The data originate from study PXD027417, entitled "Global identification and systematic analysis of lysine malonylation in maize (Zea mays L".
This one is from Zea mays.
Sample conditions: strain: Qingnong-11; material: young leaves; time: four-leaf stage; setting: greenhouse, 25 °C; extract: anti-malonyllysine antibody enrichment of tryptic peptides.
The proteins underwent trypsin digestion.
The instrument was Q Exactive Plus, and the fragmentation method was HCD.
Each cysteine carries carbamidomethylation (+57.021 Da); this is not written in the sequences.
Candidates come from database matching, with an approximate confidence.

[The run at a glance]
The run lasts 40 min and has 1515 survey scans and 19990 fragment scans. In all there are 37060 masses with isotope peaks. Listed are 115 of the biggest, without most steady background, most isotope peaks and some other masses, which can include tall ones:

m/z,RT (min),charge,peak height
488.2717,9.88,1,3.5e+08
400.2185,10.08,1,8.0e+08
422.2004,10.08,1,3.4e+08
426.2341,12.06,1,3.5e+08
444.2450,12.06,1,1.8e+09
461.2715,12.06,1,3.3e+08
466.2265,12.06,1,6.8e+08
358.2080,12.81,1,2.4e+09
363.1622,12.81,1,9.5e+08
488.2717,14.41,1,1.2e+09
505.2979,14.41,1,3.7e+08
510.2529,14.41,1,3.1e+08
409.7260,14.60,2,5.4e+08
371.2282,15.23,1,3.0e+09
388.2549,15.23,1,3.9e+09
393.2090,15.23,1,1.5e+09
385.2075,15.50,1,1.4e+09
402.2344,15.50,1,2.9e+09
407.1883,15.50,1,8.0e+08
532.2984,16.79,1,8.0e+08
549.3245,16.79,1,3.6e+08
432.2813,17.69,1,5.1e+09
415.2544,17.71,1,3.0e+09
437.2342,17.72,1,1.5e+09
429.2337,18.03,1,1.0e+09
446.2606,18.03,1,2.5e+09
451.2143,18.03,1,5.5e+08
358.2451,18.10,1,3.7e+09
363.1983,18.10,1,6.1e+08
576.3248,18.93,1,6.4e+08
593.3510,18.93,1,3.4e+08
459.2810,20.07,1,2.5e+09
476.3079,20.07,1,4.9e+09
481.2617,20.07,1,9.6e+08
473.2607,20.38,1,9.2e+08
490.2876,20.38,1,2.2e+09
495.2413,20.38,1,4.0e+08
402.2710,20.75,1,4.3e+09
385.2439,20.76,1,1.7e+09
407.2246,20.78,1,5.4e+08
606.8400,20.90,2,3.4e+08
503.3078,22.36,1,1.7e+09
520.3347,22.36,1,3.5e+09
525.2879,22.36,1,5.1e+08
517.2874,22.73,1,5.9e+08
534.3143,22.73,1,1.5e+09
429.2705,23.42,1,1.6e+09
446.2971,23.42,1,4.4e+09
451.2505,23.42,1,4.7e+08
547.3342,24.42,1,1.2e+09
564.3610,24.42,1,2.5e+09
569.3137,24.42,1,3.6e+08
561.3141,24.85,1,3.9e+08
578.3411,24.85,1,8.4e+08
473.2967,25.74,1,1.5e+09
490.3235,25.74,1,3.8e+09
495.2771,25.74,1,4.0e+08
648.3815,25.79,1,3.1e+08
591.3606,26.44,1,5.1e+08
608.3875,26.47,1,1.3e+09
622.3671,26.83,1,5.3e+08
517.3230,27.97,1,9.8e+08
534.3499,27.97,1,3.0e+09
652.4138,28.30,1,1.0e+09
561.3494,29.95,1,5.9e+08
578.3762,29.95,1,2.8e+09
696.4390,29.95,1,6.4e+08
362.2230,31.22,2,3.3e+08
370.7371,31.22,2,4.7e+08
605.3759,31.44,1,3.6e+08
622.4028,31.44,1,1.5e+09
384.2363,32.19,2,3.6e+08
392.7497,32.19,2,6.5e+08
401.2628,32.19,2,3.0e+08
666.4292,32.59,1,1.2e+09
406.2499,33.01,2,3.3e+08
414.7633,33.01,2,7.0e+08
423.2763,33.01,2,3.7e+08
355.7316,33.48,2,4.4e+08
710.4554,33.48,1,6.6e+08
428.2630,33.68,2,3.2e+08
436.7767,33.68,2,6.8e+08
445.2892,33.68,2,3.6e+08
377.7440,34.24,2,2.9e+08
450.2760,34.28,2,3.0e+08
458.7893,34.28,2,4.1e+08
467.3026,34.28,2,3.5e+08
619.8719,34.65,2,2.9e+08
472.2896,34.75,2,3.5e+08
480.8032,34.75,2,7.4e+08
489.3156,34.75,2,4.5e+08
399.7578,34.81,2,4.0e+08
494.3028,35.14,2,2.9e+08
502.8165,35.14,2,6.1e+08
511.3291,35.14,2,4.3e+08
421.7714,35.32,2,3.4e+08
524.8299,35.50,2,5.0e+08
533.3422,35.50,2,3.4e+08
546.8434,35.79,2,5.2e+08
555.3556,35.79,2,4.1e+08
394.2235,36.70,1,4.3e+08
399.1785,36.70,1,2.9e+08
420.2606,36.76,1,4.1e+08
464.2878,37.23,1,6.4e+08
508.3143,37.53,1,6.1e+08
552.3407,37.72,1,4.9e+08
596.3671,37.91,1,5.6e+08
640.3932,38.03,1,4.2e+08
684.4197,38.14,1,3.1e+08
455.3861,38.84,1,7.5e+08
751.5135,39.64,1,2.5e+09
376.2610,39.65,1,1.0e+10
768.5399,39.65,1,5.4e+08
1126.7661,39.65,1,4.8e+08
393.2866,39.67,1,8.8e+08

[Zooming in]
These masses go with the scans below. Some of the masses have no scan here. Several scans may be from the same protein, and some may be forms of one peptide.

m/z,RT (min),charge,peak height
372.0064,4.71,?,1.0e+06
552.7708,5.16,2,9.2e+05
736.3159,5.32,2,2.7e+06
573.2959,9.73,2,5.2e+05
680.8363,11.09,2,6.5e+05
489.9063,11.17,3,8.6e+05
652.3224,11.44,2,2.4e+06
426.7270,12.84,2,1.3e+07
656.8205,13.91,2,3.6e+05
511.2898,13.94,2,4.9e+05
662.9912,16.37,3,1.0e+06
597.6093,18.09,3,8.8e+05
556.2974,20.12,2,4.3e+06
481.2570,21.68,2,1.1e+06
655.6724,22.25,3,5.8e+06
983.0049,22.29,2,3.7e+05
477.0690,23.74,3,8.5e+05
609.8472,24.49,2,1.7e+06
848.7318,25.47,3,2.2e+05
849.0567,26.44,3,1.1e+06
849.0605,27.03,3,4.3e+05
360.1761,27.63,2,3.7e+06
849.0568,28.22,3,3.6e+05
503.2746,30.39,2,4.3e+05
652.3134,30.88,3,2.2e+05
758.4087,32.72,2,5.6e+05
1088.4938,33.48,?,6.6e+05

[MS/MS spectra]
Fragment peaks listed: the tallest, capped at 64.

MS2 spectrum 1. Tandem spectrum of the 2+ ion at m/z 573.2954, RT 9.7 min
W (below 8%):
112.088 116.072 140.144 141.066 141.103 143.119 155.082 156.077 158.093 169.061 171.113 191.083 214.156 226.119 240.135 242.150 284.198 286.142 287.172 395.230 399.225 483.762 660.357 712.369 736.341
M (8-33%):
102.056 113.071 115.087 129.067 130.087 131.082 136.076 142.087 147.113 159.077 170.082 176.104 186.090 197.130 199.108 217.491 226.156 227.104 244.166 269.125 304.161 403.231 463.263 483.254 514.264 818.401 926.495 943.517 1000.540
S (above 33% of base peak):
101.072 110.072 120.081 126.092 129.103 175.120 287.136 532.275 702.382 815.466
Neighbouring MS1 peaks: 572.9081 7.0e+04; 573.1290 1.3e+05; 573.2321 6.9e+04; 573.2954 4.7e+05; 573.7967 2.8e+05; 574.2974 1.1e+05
Top hit: TGQIK[+86.0004]EVER
Confidence in the match: very high
From: Clathrin heavy chain (CHC2, M4QAY6)
Peaks accounted for: 101.072 -> Q immonium; 102.056 -> E immonium; 112.088 -> R-NH3 immonium; 131.082 -> a2; 141.066 -> b2-H2O; 158.093 -> y1-NH3; 159.077 -> b2; 175.120 -> y1; 269.125 -> b3-H2O; 287.136 -> b3; 304.161 -> y2; 403.231 -> y3; 514.264 -> y4-H2O; 532.275 -> y4

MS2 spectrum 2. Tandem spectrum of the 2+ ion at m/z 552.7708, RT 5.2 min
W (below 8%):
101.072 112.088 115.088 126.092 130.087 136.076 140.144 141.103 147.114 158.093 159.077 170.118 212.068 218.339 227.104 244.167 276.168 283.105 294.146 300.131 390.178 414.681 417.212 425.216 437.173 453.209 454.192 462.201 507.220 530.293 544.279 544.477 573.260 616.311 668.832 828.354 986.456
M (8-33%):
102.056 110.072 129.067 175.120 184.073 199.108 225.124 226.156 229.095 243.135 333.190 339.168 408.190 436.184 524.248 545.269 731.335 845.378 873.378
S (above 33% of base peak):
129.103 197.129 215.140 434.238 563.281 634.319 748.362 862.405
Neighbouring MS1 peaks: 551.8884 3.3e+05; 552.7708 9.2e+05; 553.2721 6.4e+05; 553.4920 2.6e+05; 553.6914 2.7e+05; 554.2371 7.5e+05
Top hit: EINNAETGTR
Confidence in the match: very high
From: Photosynthetic NDH subunit of lumenal location 3 chloroplastic (ZEAMMB73_Zm00001d018623, A0A1D6HQR2)
Peaks accounted for: 102.056 -> a1; 112.088 -> R-NH3 immonium; 158.093 -> y1-NH3; 159.077 -> internal TG; 175.120 -> y1; 215.140 -> a2; 225.124 -> b2-H2O; 229.095 -> internal NN; 243.135 -> b2; 276.168 -> y2; 300.131 -> internal NNA; 333.190 -> y3; 339.168 -> b3-H2O; 417.212 -> y4-NH3; 434.238 -> y4; 453.209 -> b4-H2O; 454.192 -> b4-NH3; 524.248 -> b5-H2O; 545.269 -> y5-H2O; 563.281 -> y5; 616.311 -> y6-H2O; 634.319 -> y6; 731.335 -> y7-NH3; 748.362 -> y7; 845.378 -> y8-NH3; 862.405 -> y8

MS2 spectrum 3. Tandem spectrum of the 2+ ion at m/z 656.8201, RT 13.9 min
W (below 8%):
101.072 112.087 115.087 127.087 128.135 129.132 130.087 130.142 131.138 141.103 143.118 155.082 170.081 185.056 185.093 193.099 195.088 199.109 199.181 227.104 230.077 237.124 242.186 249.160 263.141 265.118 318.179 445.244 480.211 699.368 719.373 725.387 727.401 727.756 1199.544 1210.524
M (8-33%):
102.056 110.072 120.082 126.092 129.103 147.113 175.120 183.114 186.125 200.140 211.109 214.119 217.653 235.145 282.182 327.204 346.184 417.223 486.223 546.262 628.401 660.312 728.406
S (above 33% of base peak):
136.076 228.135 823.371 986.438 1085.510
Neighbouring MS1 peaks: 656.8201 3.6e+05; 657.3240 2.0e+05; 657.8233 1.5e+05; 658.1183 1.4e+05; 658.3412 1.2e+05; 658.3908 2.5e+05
Top hit: INVYYNEAGGGR
Confidence in the match: very high
From: Tubulin beta-3 chain (TUBB3, Q43695) (or a close relative)
Peaks accounted for: 102.056 -> E immonium; 112.087 -> R-NH3 immonium; 136.076 -> Y immonium; 175.120 -> y1; 186.125 -> internal NV-CO; 200.140 -> a2; 211.109 -> b2-NH3; 214.119 -> internal NV; 228.135 -> b2; 235.145 -> internal VY-CO; 263.141 -> internal VY; 327.204 -> b3; 346.184 -> y4; 417.223 -> y5; 546.262 -> y6; 660.312 -> y7; 823.371 -> y8; 986.438 -> y9; 1085.510 -> y10; 1199.544 -> y11

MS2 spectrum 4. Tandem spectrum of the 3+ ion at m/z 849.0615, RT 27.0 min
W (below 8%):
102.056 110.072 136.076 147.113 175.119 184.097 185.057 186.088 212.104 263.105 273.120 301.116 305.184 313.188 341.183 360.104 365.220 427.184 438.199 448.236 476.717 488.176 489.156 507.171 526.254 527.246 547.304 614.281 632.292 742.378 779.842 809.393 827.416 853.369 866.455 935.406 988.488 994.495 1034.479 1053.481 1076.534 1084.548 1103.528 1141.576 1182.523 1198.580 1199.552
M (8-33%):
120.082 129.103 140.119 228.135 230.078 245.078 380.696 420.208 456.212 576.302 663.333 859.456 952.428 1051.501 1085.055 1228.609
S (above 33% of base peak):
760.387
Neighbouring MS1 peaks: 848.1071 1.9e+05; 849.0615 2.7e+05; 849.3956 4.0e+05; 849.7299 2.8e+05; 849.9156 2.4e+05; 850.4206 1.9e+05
Top hit: NN[+0.9840]AGFPHNVVFDEDEVPSGVDASK
Confidence in the match: moderate
Also possible: N[+0.9840]NAGFPHNVVFDEDEVPSGVDASK [very low]
From: Plastocyanin (PETE_0, A0A8J8XGD7)
Fragments explained for the first candidate: 102.056 -> E immonium; 110.072 -> H immonium; 120.082 -> F immonium; 129.103 -> y1-H2O; 147.113 -> y1; 230.078 -> b2; 245.078 -> internal DE; 263.105 -> internal FD; 273.120 -> a3; 301.116 -> b3; 305.184 -> y3; 313.188 -> internal NVV; 341.183 -> internal VPSG; 360.104 -> internal DED; 380.696 -> y8++; 420.208 -> y4; 427.184 -> b8++; 448.236 -> internal PHNV; 456.212 -> internal PSGVD; 476.717 -> b9++; 488.176 -> b5-NH3; 489.156 -> internal DEDE; 507.171 -> internal FDED; 526.254 -> b10++; 527.246 -> internal PSGVDA; 547.304 -> internal PHNVV; 576.302 -> y6; 663.333 -> y7; 742.378 -> y8-H2O; 760.387 -> y8; 853.369 -> b8; 859.456 -> y9; 935.406 -> b9-NH3; 952.428 -> b9; 988.488 -> y10; 1034.479 -> b10-NH3; 1051.501 -> b10; 1103.528 -> y11; 1198.580 -> b11

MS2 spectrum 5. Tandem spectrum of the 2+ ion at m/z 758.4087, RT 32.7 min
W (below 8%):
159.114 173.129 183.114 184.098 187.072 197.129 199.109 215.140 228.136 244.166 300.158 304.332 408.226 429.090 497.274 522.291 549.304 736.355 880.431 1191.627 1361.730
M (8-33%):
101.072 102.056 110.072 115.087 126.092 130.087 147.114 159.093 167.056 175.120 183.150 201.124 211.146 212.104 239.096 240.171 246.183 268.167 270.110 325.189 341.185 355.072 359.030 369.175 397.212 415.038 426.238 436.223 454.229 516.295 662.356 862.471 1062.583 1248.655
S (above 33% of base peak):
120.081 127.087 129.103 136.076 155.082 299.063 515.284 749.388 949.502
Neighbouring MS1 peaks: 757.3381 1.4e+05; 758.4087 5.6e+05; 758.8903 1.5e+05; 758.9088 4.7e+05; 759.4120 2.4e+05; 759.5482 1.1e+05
Top hit: GPLGELSLSFPGDVK
Confidence in the match: very high
From: a variant or close relative of Large ribosomal subunit protein uL6c (ZEAMMB73_Zm00001d047462, A0A1D6P9Z8)
Peaks accounted for: 102.056 -> E immonium; 120.081 -> F immonium; 127.087 -> a2; 129.103 -> y1-H2O; 130.087 -> y1-NH3; 147.114 -> y1; 155.082 -> b2; 173.129 -> internal LS-CO; 183.114 -> internal LS-H2O; 183.150 -> internal PL-CO; 187.072 -> internal GE; 201.124 -> internal LS; 211.146 -> internal PL; 240.171 -> a3; 246.183 -> y2; 268.167 -> b3; 270.110 -> internal PGD; 300.158 -> internal LGE; 325.189 -> b4; 369.175 -> internal PGDV; 397.212 -> internal PLGE; 426.238 -> a5; 436.223 -> b5-H2O; 454.229 -> b5; 497.274 -> y5-H2O; 515.284 -> y5; 516.295 -> y5 isotope; 549.304 -> b6-H2O; 662.356 -> y6; 749.388 -> y7; 862.471 -> y8; 949.502 -> y9; 1062.583 -> y10; 1191.627 -> y11; 1248.655 -> y12; 1361.730 -> y13

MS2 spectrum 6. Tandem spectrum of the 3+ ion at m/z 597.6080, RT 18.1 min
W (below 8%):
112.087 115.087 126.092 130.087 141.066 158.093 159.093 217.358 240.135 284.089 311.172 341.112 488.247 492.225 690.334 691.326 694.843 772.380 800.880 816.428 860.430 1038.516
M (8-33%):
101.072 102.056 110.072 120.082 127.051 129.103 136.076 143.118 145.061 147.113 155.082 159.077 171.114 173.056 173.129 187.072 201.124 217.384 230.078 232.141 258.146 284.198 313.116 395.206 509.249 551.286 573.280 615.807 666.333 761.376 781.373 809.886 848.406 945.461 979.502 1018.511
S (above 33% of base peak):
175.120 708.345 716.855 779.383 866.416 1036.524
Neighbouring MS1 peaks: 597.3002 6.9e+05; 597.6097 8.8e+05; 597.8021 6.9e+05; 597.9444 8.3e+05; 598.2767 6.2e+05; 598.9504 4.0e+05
Top hit: GDGETTERPFQPWDR
Confidence in the match: very high
From: Lipoxygenase (ZEAMMB73_Zm00001d002000, A0A1D6DVH5)
Peaks accounted for: 101.072 -> Q immonium; 102.056 -> E immonium; 112.087 -> R-NH3 immonium; 120.082 -> F immonium; 145.061 -> a2; 158.093 -> y1-NH3; 159.093 -> W immonium; 173.056 -> b2; 175.120 -> y1; 230.078 -> b3; 341.112 -> b4-H2O; 488.247 -> internal TTER; 551.286 -> y8++; 573.280 -> y4; 615.807 -> y9++; 666.333 -> y10++; 708.345 -> y11-NH3++; 716.855 -> y11++; 781.373 -> y12++; 800.880 -> y13-H2O++; 809.886 -> y13++; 848.406 -> y6; 945.461 -> y7

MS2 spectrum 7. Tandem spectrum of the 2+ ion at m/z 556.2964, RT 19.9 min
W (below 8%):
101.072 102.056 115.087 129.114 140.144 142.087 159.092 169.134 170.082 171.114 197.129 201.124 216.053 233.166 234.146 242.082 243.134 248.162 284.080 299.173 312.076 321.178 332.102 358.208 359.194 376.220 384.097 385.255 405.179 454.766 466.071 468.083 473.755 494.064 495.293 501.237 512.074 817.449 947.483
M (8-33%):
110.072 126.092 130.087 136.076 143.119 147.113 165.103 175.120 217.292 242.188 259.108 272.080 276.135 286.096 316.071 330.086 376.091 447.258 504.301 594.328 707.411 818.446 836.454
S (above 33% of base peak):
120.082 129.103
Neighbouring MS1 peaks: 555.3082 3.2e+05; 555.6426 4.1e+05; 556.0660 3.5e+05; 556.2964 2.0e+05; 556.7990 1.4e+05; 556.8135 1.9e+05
Top hit: FQELFAQTK
Confidence in the match: very high
From: Clathrin heavy chain (CHC2, M4QAY6)
Peaks accounted for: 101.072 -> Q immonium; 102.056 -> E immonium; 120.082 -> F immonium; 129.103 -> y1-H2O; 130.087 -> y1-NH3; 147.113 -> y1; 248.162 -> y2; 259.108 -> b2-NH3; 276.135 -> b2; 358.208 -> y3-H2O; 359.194 -> y3-NH3; 376.220 -> y3; 405.179 -> b3; 447.258 -> y4; 473.755 -> y8-H2O++; 501.237 -> b4-NH3; 594.328 -> y5; 707.411 -> y6; 818.446 -> y7-H2O; 836.454 -> y7

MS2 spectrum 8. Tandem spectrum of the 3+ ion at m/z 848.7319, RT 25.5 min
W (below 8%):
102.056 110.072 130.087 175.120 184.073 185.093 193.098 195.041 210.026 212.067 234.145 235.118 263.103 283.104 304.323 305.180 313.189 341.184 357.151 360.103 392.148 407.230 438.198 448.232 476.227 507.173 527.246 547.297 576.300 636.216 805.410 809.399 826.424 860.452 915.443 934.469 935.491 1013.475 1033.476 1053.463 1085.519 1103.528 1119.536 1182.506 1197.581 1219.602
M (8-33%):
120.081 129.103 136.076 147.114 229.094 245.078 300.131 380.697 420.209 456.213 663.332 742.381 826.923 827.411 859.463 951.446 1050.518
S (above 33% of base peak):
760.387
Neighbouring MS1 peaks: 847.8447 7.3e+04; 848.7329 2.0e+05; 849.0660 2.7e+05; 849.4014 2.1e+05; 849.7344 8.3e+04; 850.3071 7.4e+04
Top hit: NNAGFPHNVVFDEDEVPSGVDASK
Confidence in the match: very high
From: Plastocyanin (PETE_0, A0A8J8XGD7)
Peaks accounted for: 102.056 -> E immonium; 110.072 -> H immonium; 120.081 -> F immonium; 129.103 -> y1-H2O; 130.087 -> y1-NH3; 147.114 -> y1; 185.093 -> internal PS; 212.067 -> b2-NH3; 229.094 -> b2; 234.145 -> y2; 235.118 -> internal PH; 245.078 -> internal DE; 263.103 -> internal FD; 283.104 -> b3-NH3; 300.131 -> b3; 305.180 -> y3; 313.189 -> internal NVV; 341.184 -> internal VPSG; 357.151 -> b4; 360.103 -> internal DED; 380.697 -> y8++; 392.148 -> internal FDE; 420.209 -> y4; 448.232 -> internal PHNV; 456.213 -> internal PSGVD; 476.227 -> b9++; 507.173 -> internal FDED; 527.246 -> internal PSGVDA; 547.297 -> internal PHNVV; 576.300 -> y6; 663.332 -> y7; 742.381 -> y8-H2O; 760.387 -> y8; 859.463 -> y9; 860.452 -> y9 isotope; 951.446 -> b9; 1033.476 -> b10-NH3; 1050.518 -> b10; 1085.519 -> y11-H2O; 1103.528 -> y11; 1197.581 -> b11

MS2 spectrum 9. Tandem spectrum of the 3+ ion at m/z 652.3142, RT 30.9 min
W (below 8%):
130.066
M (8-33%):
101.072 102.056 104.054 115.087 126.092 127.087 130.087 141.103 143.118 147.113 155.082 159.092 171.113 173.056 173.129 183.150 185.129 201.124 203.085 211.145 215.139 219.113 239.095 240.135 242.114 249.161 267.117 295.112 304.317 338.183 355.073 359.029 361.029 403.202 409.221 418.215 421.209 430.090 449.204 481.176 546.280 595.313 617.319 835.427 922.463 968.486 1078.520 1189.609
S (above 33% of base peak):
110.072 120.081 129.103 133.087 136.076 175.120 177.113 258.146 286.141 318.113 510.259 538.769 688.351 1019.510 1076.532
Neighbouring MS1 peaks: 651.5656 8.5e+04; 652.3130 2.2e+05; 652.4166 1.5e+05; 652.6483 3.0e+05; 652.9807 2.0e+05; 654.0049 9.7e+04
Top hit: N[+0.9840]GIYMADIGPSFAAHAYR
Confidence in the match: high
From: Photosynthetic NDH subunit of lumenal location 3 chloroplastic (ZEAMMB73_Zm00001d018623, A0A1D6HQR2)
Peaks accounted for: 104.054 -> M immonium; 110.072 -> H immonium; 120.081 -> F immonium; 127.087 -> internal GP-CO; 136.076 -> Y immonium; 143.118 -> internal GI-CO; 155.082 -> internal GP; 171.113 -> internal GI; 173.056 -> b2; 175.120 -> y1; 203.085 -> internal MA; 219.113 -> internal FA; 242.114 -> internal GPS; 258.146 -> a3; 267.117 -> internal YM-CO; 286.141 -> b3; 295.112 -> internal YM; 318.113 -> internal MAD; 338.183 -> y2; 403.202 -> internal PSFA; 409.221 -> y3; 418.215 -> y7++; 421.209 -> a4; 449.204 -> b4; 481.176 -> internal YMAD; 510.259 -> y9++; 538.769 -> y10++; 546.280 -> y4; 595.313 -> y11++; 617.319 -> y5; 688.351 -> y6; 835.427 -> y7; 922.463 -> y8; 1019.510 -> y9; 1076.532 -> y10; 1189.609 -> y11

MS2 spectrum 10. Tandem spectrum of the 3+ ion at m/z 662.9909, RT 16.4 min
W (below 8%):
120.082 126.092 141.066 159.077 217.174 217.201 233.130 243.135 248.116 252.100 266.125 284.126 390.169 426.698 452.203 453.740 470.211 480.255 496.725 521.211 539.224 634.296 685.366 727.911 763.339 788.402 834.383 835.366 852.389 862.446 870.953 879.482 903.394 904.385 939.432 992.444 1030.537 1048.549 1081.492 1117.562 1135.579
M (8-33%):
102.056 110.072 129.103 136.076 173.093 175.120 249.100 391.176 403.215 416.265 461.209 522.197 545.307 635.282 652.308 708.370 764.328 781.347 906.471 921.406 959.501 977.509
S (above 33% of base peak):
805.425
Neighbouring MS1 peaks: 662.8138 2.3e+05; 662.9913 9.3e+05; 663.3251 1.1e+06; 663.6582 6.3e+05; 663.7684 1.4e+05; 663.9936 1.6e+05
Top hit: QHSGEIEASAATPYELQR
Confidence in the match: very high
From: Large ribosomal subunit protein P3 (RPP3A, O24413)
Peaks accounted for: 102.056 -> E immonium; 110.072 -> H immonium; 136.076 -> Y immonium; 141.066 -> internal AS-H2O; 159.077 -> internal AS; 173.093 -> internal AT; 175.120 -> y1; 243.135 -> internal EI; 248.116 -> b2-H2O; 249.100 -> b2-NH3; 266.125 -> b2; 390.169 -> internal PYE; 391.176 -> b7++; 403.215 -> y6++; 416.265 -> y3; 426.698 -> b8++; 453.740 -> y7++; 461.209 -> b9-H2O++; 470.211 -> b9++; 480.255 -> y8-H2O++; 496.725 -> b10-H2O++; 521.211 -> b5-H2O; 522.197 -> b5-NH3; 539.224 -> b5; 545.307 -> y4; 634.296 -> b6-H2O; 635.282 -> b6-NH3; 652.308 -> b6; 708.370 -> y5; 763.339 -> b7-H2O; 764.328 -> b7-NH3; 781.347 -> b7; 788.402 -> y6-NH3; 805.425 -> y6; 834.383 -> b8-H2O; 835.366 -> b8-NH3; 852.389 -> b8; 906.471 -> y7; 921.406 -> b9-H2O; 959.501 -> y8-H2O; 977.509 -> y8; 992.444 -> b10-H2O; 1030.537 -> y9-H2O; 1048.549 -> y9; 1081.492 -> b11; 1117.562 -> y10-H2O; 1135.579 -> y10

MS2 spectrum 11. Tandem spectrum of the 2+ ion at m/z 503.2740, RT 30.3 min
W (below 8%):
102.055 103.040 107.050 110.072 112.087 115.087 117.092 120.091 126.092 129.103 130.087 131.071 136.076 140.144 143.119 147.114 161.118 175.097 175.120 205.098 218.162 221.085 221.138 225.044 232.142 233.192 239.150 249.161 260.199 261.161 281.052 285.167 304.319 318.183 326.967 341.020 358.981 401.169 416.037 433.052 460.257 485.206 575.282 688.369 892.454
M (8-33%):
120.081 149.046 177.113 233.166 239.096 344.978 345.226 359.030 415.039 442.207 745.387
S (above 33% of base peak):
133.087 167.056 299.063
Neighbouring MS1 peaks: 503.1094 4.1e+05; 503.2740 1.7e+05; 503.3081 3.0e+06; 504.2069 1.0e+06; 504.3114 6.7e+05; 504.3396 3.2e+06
Top hit: LFGLDDLGR
Confidence in the match: very high
From: Lipoxygenase (ZEAMMB73_Zm00001d002000, A0A1D6DVH5)
Peaks accounted for: 112.087 -> R-NH3 immonium; 120.081 -> F immonium; 175.120 -> y1; 232.142 -> y2; 233.166 -> a2; 261.161 -> b2; 318.183 -> b3; 345.226 -> y3; 460.257 -> y4; 575.282 -> y5; 688.369 -> y6; 745.387 -> y7; 892.454 -> y8

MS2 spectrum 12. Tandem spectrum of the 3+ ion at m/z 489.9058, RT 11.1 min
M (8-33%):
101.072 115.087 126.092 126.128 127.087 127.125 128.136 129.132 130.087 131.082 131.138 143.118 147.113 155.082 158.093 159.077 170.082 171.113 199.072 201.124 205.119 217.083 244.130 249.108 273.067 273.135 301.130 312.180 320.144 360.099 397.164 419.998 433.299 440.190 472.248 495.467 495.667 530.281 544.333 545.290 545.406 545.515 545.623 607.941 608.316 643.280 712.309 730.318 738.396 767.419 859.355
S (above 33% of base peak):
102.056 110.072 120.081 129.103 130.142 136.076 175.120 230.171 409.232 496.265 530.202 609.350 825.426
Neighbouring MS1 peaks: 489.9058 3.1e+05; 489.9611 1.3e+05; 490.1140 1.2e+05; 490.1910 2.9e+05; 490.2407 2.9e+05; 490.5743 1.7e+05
Top hit: HYNDISELSPHR
Confidence in the match: very high
From: Soluble inorganic pyrophosphatase (IPP, O48556)
Peaks accounted for: 102.056 -> E immonium; 110.072 -> H immonium; 136.076 -> Y immonium; 158.093 -> y1-NH3; 175.120 -> y1; 199.072 -> internal SE-H2O; 201.124 -> internal IS; 205.119 -> y3++; 217.083 -> internal SE; 273.135 -> a2; 301.130 -> b2; 312.180 -> y2; 397.164 -> b3-H2O; 409.232 -> y3; 496.265 -> y4; 530.202 -> b4; 609.350 -> y5; 643.280 -> b5; 712.309 -> b6-H2O; 730.318 -> b6; 738.396 -> y6; 825.426 -> y7; 859.355 -> b7

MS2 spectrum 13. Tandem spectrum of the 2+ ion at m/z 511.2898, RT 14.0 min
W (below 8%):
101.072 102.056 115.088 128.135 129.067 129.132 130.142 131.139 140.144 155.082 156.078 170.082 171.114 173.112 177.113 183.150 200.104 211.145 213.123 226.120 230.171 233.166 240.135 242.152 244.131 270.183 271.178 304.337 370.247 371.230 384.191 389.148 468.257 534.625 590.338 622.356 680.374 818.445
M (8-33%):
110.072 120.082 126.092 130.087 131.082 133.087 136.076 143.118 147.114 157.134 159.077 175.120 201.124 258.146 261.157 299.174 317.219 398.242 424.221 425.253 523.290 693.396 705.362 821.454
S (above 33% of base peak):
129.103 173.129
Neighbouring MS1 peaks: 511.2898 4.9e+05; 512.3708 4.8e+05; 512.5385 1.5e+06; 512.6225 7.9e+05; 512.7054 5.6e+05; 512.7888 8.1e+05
Top hit: SLGAAVVYNK
Confidence in the match: very high
From: Aquaporin PIP2-2 (PIP2-2, Q9ATM8)
Peaks accounted for: 129.103 -> y1-H2O; 130.087 -> y1-NH3; 136.076 -> Y immonium; 147.114 -> y1; 173.129 -> a2; 200.104 -> internal GAA; 201.124 -> b2; 240.135 -> b3-H2O; 242.152 -> internal LGA; 244.131 -> y2-NH3; 258.146 -> b3; 261.157 -> y2; 270.183 -> internal AVV; 299.174 -> internal GAAV; 424.221 -> y3; 523.290 -> y4; 622.356 -> y5; 693.396 -> y6; 821.454 -> y8

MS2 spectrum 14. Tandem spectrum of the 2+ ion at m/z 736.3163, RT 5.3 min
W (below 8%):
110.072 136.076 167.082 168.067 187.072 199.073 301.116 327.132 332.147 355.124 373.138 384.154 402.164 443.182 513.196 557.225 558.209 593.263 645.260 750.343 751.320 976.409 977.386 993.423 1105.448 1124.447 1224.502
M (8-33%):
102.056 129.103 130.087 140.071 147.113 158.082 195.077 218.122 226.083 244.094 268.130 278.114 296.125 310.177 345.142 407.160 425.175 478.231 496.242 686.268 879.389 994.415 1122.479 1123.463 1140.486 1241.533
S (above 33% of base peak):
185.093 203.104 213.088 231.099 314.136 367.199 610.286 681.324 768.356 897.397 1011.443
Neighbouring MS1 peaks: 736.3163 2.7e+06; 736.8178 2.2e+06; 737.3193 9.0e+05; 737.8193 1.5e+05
Top hit: ETTENESANEGYK
Confidence in the match: very high
From: Photosystem II protein D1 (psbA, P48183)
Peaks accounted for: 102.056 -> a1; 129.103 -> y1-H2O; 130.087 -> y1-NH3; 136.076 -> Y immonium; 147.113 -> y1; 187.072 -> internal EG; 203.104 -> a2; 213.088 -> b2-H2O; 226.083 -> internal EN-H2O; 231.099 -> b2; 244.094 -> internal EN; 301.116 -> internal NEG; 310.177 -> y2; 314.136 -> b3-H2O; 327.132 -> internal TEN-H2O; 332.147 -> b3; 345.142 -> internal TEN; 355.124 -> internal ENE-H2O; 367.199 -> y3; 373.138 -> internal ENE; 402.164 -> internal NESA; 443.182 -> b4-H2O; 478.231 -> y4-H2O; 496.242 -> y4; 557.225 -> b5-H2O; 558.209 -> b5-NH3; 593.263 -> y5-NH3; 610.286 -> y5; 681.324 -> y6; 686.268 -> b6-H2O; 750.343 -> y7-H2O; 768.356 -> y7; 879.389 -> y8-H2O; 897.397 -> y8; 993.423 -> y9-H2O; 994.415 -> y9-NH3; 1011.443 -> y9; 1122.479 -> y10-H2O; 1123.463 -> y10-NH3; 1140.486 -> y10; 1224.502 -> y11-NH3; 1241.533 -> y11

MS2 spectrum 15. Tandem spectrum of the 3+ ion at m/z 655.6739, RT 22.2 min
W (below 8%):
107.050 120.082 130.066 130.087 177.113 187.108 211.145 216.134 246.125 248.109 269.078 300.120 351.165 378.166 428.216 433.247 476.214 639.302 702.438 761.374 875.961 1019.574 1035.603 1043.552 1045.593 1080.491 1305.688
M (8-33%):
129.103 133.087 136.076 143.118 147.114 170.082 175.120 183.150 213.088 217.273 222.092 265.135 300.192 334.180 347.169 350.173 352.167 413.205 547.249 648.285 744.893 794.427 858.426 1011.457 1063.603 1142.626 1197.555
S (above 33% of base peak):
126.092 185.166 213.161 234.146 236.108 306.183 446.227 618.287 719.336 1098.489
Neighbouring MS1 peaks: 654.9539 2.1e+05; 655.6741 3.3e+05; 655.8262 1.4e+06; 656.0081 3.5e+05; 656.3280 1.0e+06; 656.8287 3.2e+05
Top hit: K[+86.0004]YVIRPYTPISDPDSK
Confidence in the match: very high
From: NADH-cytochrome b5 reductase (LOC103649684, B6TCK3)
Peaks accounted for: 129.103 -> y1-H2O; 130.087 -> y1-NH3; 136.076 -> Y immonium; 147.114 -> y1; 187.108 -> a1; 216.134 -> y2-H2O; 234.146 -> y2; 300.120 -> internal SDP; 350.173 -> a2; 378.166 -> b2; 413.205 -> internal PISD; 428.216 -> y4-H2O; 446.227 -> y4; 648.285 -> y6; 744.893 -> y13++; 761.374 -> y7; 794.427 -> y14++; 858.426 -> y8; 875.961 -> y15++

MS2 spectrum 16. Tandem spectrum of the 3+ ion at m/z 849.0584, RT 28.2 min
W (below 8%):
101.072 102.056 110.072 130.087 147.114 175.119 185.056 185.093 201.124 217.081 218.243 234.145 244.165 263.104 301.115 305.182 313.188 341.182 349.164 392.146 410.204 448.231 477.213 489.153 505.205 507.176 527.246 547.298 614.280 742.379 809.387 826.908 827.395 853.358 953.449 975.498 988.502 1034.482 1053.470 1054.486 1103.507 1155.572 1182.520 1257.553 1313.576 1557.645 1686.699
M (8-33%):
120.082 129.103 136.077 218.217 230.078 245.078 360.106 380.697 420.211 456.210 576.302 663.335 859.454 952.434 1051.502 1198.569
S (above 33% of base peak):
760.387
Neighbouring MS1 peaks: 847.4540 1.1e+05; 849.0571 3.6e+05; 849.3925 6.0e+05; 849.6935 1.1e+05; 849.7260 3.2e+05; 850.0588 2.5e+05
Against scan 8, this peptide measures about 0.98 Da heavier. Shared peaks include that scan's y2, y3, y4, y6, y7, y8, y8++ and y9. Shifted by that mass: that scan's b2 to 230.078, b3 to 301.115, b9 to 952.434, b10 to 1051.502, b11 to 1198.569.
Top hit: N[+0.9840]NAGFPHNVVFDEDEVPSGVDASK
Confidence in the match: moderate
Also possible: NN[+0.9840]AGFPHNVVFDEDEVPSGVDASK [very low]
From: Plastocyanin (PETE_0, A0A8J8XGD7)
Fragments explained for the first candidate: 102.056 -> E immonium; 110.072 -> H immonium; 120.082 -> F immonium; 129.103 -> y1-H2O; 130.087 -> y1-NH3; 147.114 -> y1; 185.093 -> internal PS; 217.081 -> internal DE-CO; 230.078 -> b2; 234.145 -> y2; 245.078 -> internal DE; 263.104 -> internal FD; 301.115 -> b3; 305.182 -> y3; 313.188 -> internal NVV; 341.182 -> internal VPSG; 349.164 -> internal PHN; 360.106 -> internal DED; 380.697 -> y8++; 392.146 -> internal FDE; 420.211 -> y4; 448.231 -> internal PHNV; 456.210 -> internal PSGVD; 477.213 -> a5; 489.153 -> internal DEDE; 505.205 -> b5; 507.176 -> internal FDED; 527.246 -> internal PSGVDA; 547.298 -> internal PHNVV; 576.302 -> y6; 663.335 -> y7; 742.379 -> y8-H2O; 760.387 -> y8; 853.358 -> b8; 859.454 -> y9; 952.434 -> b9; 953.449 -> b9 isotope; 988.502 -> y10; 1034.482 -> b10-NH3; 1051.502 -> b10; 1054.486 -> b20-H2O++; 1198.569 -> b11; 1557.645 -> b14; 1686.699 -> b15

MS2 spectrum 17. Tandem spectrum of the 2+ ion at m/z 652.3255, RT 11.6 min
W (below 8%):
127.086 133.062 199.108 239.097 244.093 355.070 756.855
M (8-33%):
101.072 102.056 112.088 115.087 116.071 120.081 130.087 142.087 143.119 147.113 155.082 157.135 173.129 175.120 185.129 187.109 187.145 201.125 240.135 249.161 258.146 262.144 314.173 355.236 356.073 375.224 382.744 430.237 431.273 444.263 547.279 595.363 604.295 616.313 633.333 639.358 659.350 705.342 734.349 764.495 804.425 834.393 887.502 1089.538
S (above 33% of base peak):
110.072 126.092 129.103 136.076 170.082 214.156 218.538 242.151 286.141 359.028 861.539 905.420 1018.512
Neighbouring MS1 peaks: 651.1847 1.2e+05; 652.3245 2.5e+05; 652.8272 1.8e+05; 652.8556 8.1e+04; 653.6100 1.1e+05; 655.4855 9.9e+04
Top hit: K[+86.0004]ALAETGGDIDK
Confidence in the match: very high
From: Elongation factor Ts, mitochondrial (LOC100192861, A0A1D6F3N9)
Peaks accounted for: 102.056 -> E immonium; 129.103 -> y1-H2O; 130.087 -> y1-NH3; 147.113 -> y1; 187.109 -> a1; 258.146 -> a2; 262.144 -> y2; 286.141 -> b2; 314.173 -> internal LAE; 375.224 -> y3; 547.279 -> y5; 604.295 -> y6; 705.342 -> y7; 834.393 -> y8; 905.420 -> y9; 1018.512 -> y10; 1089.538 -> y11

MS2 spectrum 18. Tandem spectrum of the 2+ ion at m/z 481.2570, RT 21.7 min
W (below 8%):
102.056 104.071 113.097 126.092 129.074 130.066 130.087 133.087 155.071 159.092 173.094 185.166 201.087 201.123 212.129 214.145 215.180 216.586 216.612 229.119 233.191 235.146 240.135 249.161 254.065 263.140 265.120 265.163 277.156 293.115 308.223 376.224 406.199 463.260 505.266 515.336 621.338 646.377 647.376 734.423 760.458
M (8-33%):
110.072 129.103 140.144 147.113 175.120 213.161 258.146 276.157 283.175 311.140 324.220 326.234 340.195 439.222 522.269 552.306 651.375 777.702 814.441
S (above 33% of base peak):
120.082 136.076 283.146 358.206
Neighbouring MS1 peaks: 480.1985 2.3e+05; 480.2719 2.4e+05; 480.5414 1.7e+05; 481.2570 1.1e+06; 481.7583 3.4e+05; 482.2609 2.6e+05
Top hit: FYVLYEK
Confidence in the match: very high
From: Sucrose-phosphatase 1 (SPP1, Q9FQ11) (or a close relative)
Peaks accounted for: 102.056 -> E immonium; 120.082 -> F immonium; 129.103 -> y1-H2O; 130.087 -> y1-NH3; 136.076 -> Y immonium; 147.113 -> y1; 185.166 -> internal VL-CO; 213.161 -> internal VL; 235.146 -> internal YV-CO; 249.161 -> internal LY-CO; 258.146 -> y2-H2O; 263.140 -> internal YV; 265.120 -> internal YE-CO; 276.157 -> y2; 277.156 -> internal LY; 283.146 -> a2; 293.115 -> internal YE; 311.140 -> b2; 376.224 -> internal YVL; 406.199 -> internal LYE; 439.222 -> y3; 505.266 -> internal VLYE; 552.306 -> y4; 651.375 -> y5; 814.441 -> y6

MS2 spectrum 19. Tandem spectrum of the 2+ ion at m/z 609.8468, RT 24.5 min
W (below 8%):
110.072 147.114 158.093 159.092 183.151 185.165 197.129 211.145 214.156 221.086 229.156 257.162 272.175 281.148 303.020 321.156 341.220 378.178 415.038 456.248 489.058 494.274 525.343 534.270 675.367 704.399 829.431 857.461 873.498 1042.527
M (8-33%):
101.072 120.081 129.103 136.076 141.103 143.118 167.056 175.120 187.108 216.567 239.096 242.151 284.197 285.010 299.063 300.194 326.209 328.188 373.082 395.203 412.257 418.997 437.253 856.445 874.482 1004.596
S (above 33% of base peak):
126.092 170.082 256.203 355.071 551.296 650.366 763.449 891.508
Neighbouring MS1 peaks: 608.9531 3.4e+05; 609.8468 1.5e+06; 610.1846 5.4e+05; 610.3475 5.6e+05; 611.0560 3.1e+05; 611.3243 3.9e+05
Top hit: K[+86.0004]LQLVGVGYR
Confidence in the match: very high
From: Large ribosomal subunit protein uL6c (ZEAMMB73_Zm00001d047462, A0A1D6P9Z8)
Peaks accounted for: 101.072 -> Q immonium; 136.076 -> Y immonium; 158.093 -> y1-NH3; 175.120 -> y1; 187.108 -> a1; 300.194 -> a2; 321.156 -> y2-NH3; 328.188 -> b2; 341.220 -> internal QLV; 378.178 -> y3-NH3; 395.203 -> y3; 456.248 -> b3; 494.274 -> y4; 534.270 -> y5-NH3; 551.296 -> y5; 650.366 -> y6; 763.449 -> y7; 874.482 -> y8-NH3; 891.508 -> y8; 1004.596 -> y9

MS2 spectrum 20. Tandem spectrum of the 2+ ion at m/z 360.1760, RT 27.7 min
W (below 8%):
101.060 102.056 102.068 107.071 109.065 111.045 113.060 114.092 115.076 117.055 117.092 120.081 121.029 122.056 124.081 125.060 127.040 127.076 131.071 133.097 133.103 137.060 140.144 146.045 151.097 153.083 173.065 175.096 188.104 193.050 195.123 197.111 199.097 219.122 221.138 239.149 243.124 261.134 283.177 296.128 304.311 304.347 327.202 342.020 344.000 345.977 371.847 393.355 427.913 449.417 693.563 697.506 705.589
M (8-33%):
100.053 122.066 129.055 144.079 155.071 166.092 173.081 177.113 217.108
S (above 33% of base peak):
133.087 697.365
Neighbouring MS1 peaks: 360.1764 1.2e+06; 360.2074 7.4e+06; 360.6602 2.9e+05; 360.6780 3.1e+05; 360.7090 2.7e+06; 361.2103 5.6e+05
Top hit: not identified

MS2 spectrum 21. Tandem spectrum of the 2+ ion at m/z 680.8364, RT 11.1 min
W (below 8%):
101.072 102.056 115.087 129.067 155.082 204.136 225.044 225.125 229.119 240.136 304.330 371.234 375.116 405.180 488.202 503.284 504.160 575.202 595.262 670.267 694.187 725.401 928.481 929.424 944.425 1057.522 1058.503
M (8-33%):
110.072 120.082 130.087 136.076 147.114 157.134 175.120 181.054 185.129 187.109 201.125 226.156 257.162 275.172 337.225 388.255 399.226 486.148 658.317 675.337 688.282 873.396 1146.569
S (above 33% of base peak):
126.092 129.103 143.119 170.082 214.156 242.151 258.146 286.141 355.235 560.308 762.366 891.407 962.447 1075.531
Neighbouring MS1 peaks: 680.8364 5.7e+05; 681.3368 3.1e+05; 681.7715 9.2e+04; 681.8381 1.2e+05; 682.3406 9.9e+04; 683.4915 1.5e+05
Top hit: K[+86.0004]ALAESDGDLQK
Confidence in the match: very high
From: Elongation factor Ts, mitochondrial (LOC100192861, A0A1D6F3N9)
Peaks accounted for: 101.072 -> Q immonium; 102.056 -> E immonium; 129.103 -> y1-H2O; 130.087 -> y1-NH3; 147.114 -> y1; 157.134 -> internal AL-CO; 185.129 -> internal AL; 187.109 -> a1; 201.125 -> internal DL-CO; 214.156 -> internal LQ-CO; 229.119 -> internal DL; 242.151 -> internal LQ; 257.162 -> y2-H2O; 258.146 -> a2; 275.172 -> y2; 286.141 -> b2; 371.234 -> a3; 375.116 -> internal SDGD; 388.255 -> y3; 399.226 -> b3; 503.284 -> y4; 560.308 -> y5; 675.337 -> y6; 762.366 -> y7; 873.396 -> y8-H2O; 891.407 -> y8; 962.447 -> y9; 1057.522 -> y10-H2O; 1058.503 -> y10-NH3; 1075.531 -> y10; 1146.569 -> y11

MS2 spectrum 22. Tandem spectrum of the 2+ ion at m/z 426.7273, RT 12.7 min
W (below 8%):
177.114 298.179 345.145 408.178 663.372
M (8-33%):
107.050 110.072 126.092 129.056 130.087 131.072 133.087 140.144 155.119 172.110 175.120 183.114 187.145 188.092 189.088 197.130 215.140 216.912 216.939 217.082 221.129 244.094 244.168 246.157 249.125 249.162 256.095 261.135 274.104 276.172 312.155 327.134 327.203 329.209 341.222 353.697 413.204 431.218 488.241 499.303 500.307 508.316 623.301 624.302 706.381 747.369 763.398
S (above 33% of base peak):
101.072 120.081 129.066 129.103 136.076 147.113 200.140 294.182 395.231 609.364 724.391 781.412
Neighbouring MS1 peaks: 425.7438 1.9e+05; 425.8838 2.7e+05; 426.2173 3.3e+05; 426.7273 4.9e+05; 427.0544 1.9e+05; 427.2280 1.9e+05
Top hit: AGDTITFK
Confidence in the match: very high
From: Plastocyanin (PETE_0, A0A8J8XGD7)
Peaks accounted for: 101.072 -> a2; 120.081 -> F immonium; 129.066 -> b2; 129.103 -> y1-H2O; 130.087 -> y1-NH3; 147.113 -> y1; 187.145 -> internal TI-CO; 189.088 -> internal DT-CO; 197.130 -> internal TI-H2O; 215.140 -> internal TI; 217.082 -> internal DT; 221.129 -> internal TF-CO; 244.094 -> b3; 249.125 -> internal TF; 256.095 -> internal GDT-H2O; 274.104 -> internal GDT; 276.172 -> y2-H2O; 294.182 -> y2; 327.134 -> b4-H2O; 345.145 -> b4; 353.697 -> y6-H2O++; 395.231 -> y3; 431.218 -> internal DTIT; 508.316 -> y4; 609.364 -> y5; 706.381 -> y6-H2O; 724.391 -> y6; 763.398 -> y7-H2O; 781.412 -> y7

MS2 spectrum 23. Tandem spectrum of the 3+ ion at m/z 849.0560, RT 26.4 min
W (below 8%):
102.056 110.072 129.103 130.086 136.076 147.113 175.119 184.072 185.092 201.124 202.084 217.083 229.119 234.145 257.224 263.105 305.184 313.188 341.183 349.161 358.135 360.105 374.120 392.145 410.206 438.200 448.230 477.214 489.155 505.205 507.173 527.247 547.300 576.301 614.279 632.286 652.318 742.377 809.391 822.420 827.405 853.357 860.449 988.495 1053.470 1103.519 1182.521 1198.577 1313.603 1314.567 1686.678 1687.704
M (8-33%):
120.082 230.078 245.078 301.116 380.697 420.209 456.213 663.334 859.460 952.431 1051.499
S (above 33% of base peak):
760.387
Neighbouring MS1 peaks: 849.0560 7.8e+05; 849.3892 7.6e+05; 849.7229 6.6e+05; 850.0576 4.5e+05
Relative to scan 8, the neutral mass is about 0.97 Da heavier. Recurring here: scan 8's y3, y4, y6, y7, y8, y8++, y9 and y11. Moved by the same mass: scan 8's b9 to 952.431, b10 to 1051.499, b11 to 1198.577.
Top hit: N[+0.9840]NAGFPHNVVFDEDEVPSGVDASK
Confidence in the match: moderate
Also possible: NN[+0.9840]AGFPHNVVFDEDEVPSGVDASK [very low]
From: Plastocyanin (PETE_0, A0A8J8XGD7)
Fragments explained for the first candidate: 102.056 -> E immonium; 110.072 -> H immonium; 120.082 -> F immonium; 129.103 -> y1-H2O; 130.086 -> y1-NH3; 147.113 -> y1; 185.092 -> internal PS; 201.124 -> internal EV-CO; 202.084 -> a2; 217.083 -> internal DE-CO; 229.119 -> internal EV; 230.078 -> b2; 234.145 -> y2; 245.078 -> internal DE; 263.105 -> internal FD; 301.116 -> b3; 305.184 -> y3; 313.188 -> internal NVV; 341.183 -> internal VPSG; 349.161 -> internal PHN; 358.135 -> b4; 360.105 -> internal DED; 374.120 -> internal EDE; 380.697 -> y8++; 392.145 -> internal FDE; 420.209 -> y4; 448.230 -> internal PHNV; 456.213 -> internal PSGVD; 477.214 -> a5; 489.155 -> internal DEDE; 505.205 -> b5; 507.173 -> internal FDED; 527.247 -> internal PSGVDA; 547.300 -> internal PHNVV; 576.301 -> y6; 663.334 -> y7; 742.377 -> y8-H2O; 760.387 -> y8; 853.357 -> b8; 859.460 -> y9; 860.449 -> y9 isotope; 952.431 -> b9; 988.495 -> y10; 1051.499 -> b10; 1103.519 -> y11; 1198.577 -> b11; 1313.603 -> b12

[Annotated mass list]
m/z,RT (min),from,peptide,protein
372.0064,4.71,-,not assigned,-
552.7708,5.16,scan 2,EINNAETGTR,Photosynthetic NDH subunit of lumenal location 3 chloroplastic (A0A1D6HQR2)
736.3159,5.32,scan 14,ETTENESANEGYK,psbA
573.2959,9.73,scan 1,TGQIK[+86.0004]EVER,CHC2
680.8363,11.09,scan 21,K[+86.0004]ALAESDGDLQK,"Elongation factor Ts, mitochondrial (A0A1D6F3N9)"
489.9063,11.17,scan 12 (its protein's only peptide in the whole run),HYNDISELSPHR,IPP (rests on one peptide)
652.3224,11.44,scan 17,K[+86.0004]ALAETGGDIDK,"Elongation factor Ts, mitochondrial (A0A1D6F3N9)"
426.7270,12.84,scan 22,AGDTITFK,Plastocyanin (A0A8J8XGD7)
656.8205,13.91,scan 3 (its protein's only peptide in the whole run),INVYYNEAGGGR,TUBB3 (or a close relative) (rests on one peptide)
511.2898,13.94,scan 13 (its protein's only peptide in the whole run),SLGAAVVYNK,PIP2-2 (rests on one peptide)
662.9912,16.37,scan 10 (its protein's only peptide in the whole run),QHSGEIEASAATPYELQR,RPP3A (rests on one peptide)
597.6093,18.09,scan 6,GDGETTERPFQPWDR,Lipoxygenase (A0A1D6DVH5)
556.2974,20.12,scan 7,FQELFAQTK,CHC2
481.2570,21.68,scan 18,FYVLYEK,SPP1 (or a close relative)
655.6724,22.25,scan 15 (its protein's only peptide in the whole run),K[+86.0004]YVIRPYTPISDPDSK,NADH-cytochrome b5 reductase (B6TCK3) (rests on one peptide)
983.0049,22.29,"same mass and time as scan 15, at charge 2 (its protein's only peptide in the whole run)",K[+86.0004]YVIRPYTPISDPDSK,NADH-cytochrome b5 reductase (B6TCK3) (rests on one peptide)
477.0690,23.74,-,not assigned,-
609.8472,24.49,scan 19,K[+86.0004]LQLVGVGYR,Large ribosomal subunit protein uL6c (A0A1D6P9Z8)
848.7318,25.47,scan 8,NNAGFPHNVVFDEDEVPSGVDASK,Plastocyanin (A0A8J8XGD7)
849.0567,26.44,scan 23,N[+0.9840]NAGFPHNVVFDEDEVPSGVDASK (site uncertain),Plastocyanin (A0A8J8XGD7)
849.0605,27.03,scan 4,NN[+0.9840]AGFPHNVVFDEDEVPSGVDASK (site uncertain),Plastocyanin (A0A8J8XGD7)
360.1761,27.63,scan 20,not assigned,-
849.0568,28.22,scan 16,N[+0.9840]NAGFPHNVVFDEDEVPSGVDASK (site uncertain),Plastocyanin (A0A8J8XGD7)
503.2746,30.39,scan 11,LFGLDDLGR,Lipoxygenase (A0A1D6DVH5)
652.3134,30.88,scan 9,N[+0.9840]GIYMADIGPSFAAHAYR,Photosynthetic NDH subunit of lumenal location 3 chloroplastic (A0A1D6HQR2)
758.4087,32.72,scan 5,GPLGELSLSFPGDVK,a variant or close relative of Large ribosomal subunit protein uL6c (A0A1D6P9Z8)
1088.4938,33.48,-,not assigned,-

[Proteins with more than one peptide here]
- Scans 1 and 7: 2 peptides of Clathrin heavy chain (CHC2, M4QAY6). These scans cover residues 381-389 and 788-796 of its 1746 residues.
- Scans 2 and 9: 2 peptides of Photosynthetic NDH subunit of lumenal location 3 chloroplastic (ZEAMMB73_Zm00001d018623, A0A1D6HQR2). These scans cover residues 133-142 and 147-164 of its 260 residues.
- Scans 4, 8, 16, 22 and 23: 2 peptides of Plastocyanin (PETE_0, A0A8J8XGD7). These scans cover residues 81-112 of its 155 residues.
- Scans 5 and 19: 2 peptides of Large ribosomal subunit protein uL6c (ZEAMMB73_Zm00001d047462, A0A1D6P9Z8) or of its close relatives.
- Scans 6 and 11: 2 peptides of Lipoxygenase (ZEAMMB73_Zm00001d002000, A0A1D6DVH5). These scans cover residues 226-240 and 345-353 of its 904 residues.
- Scans 17 and 21: 2 peptides of Elongation factor Ts, mitochondrial (LOC100192861, A0A1D6F3N9). These scans cover residues 563-574 and 804-815 of its 978 residues.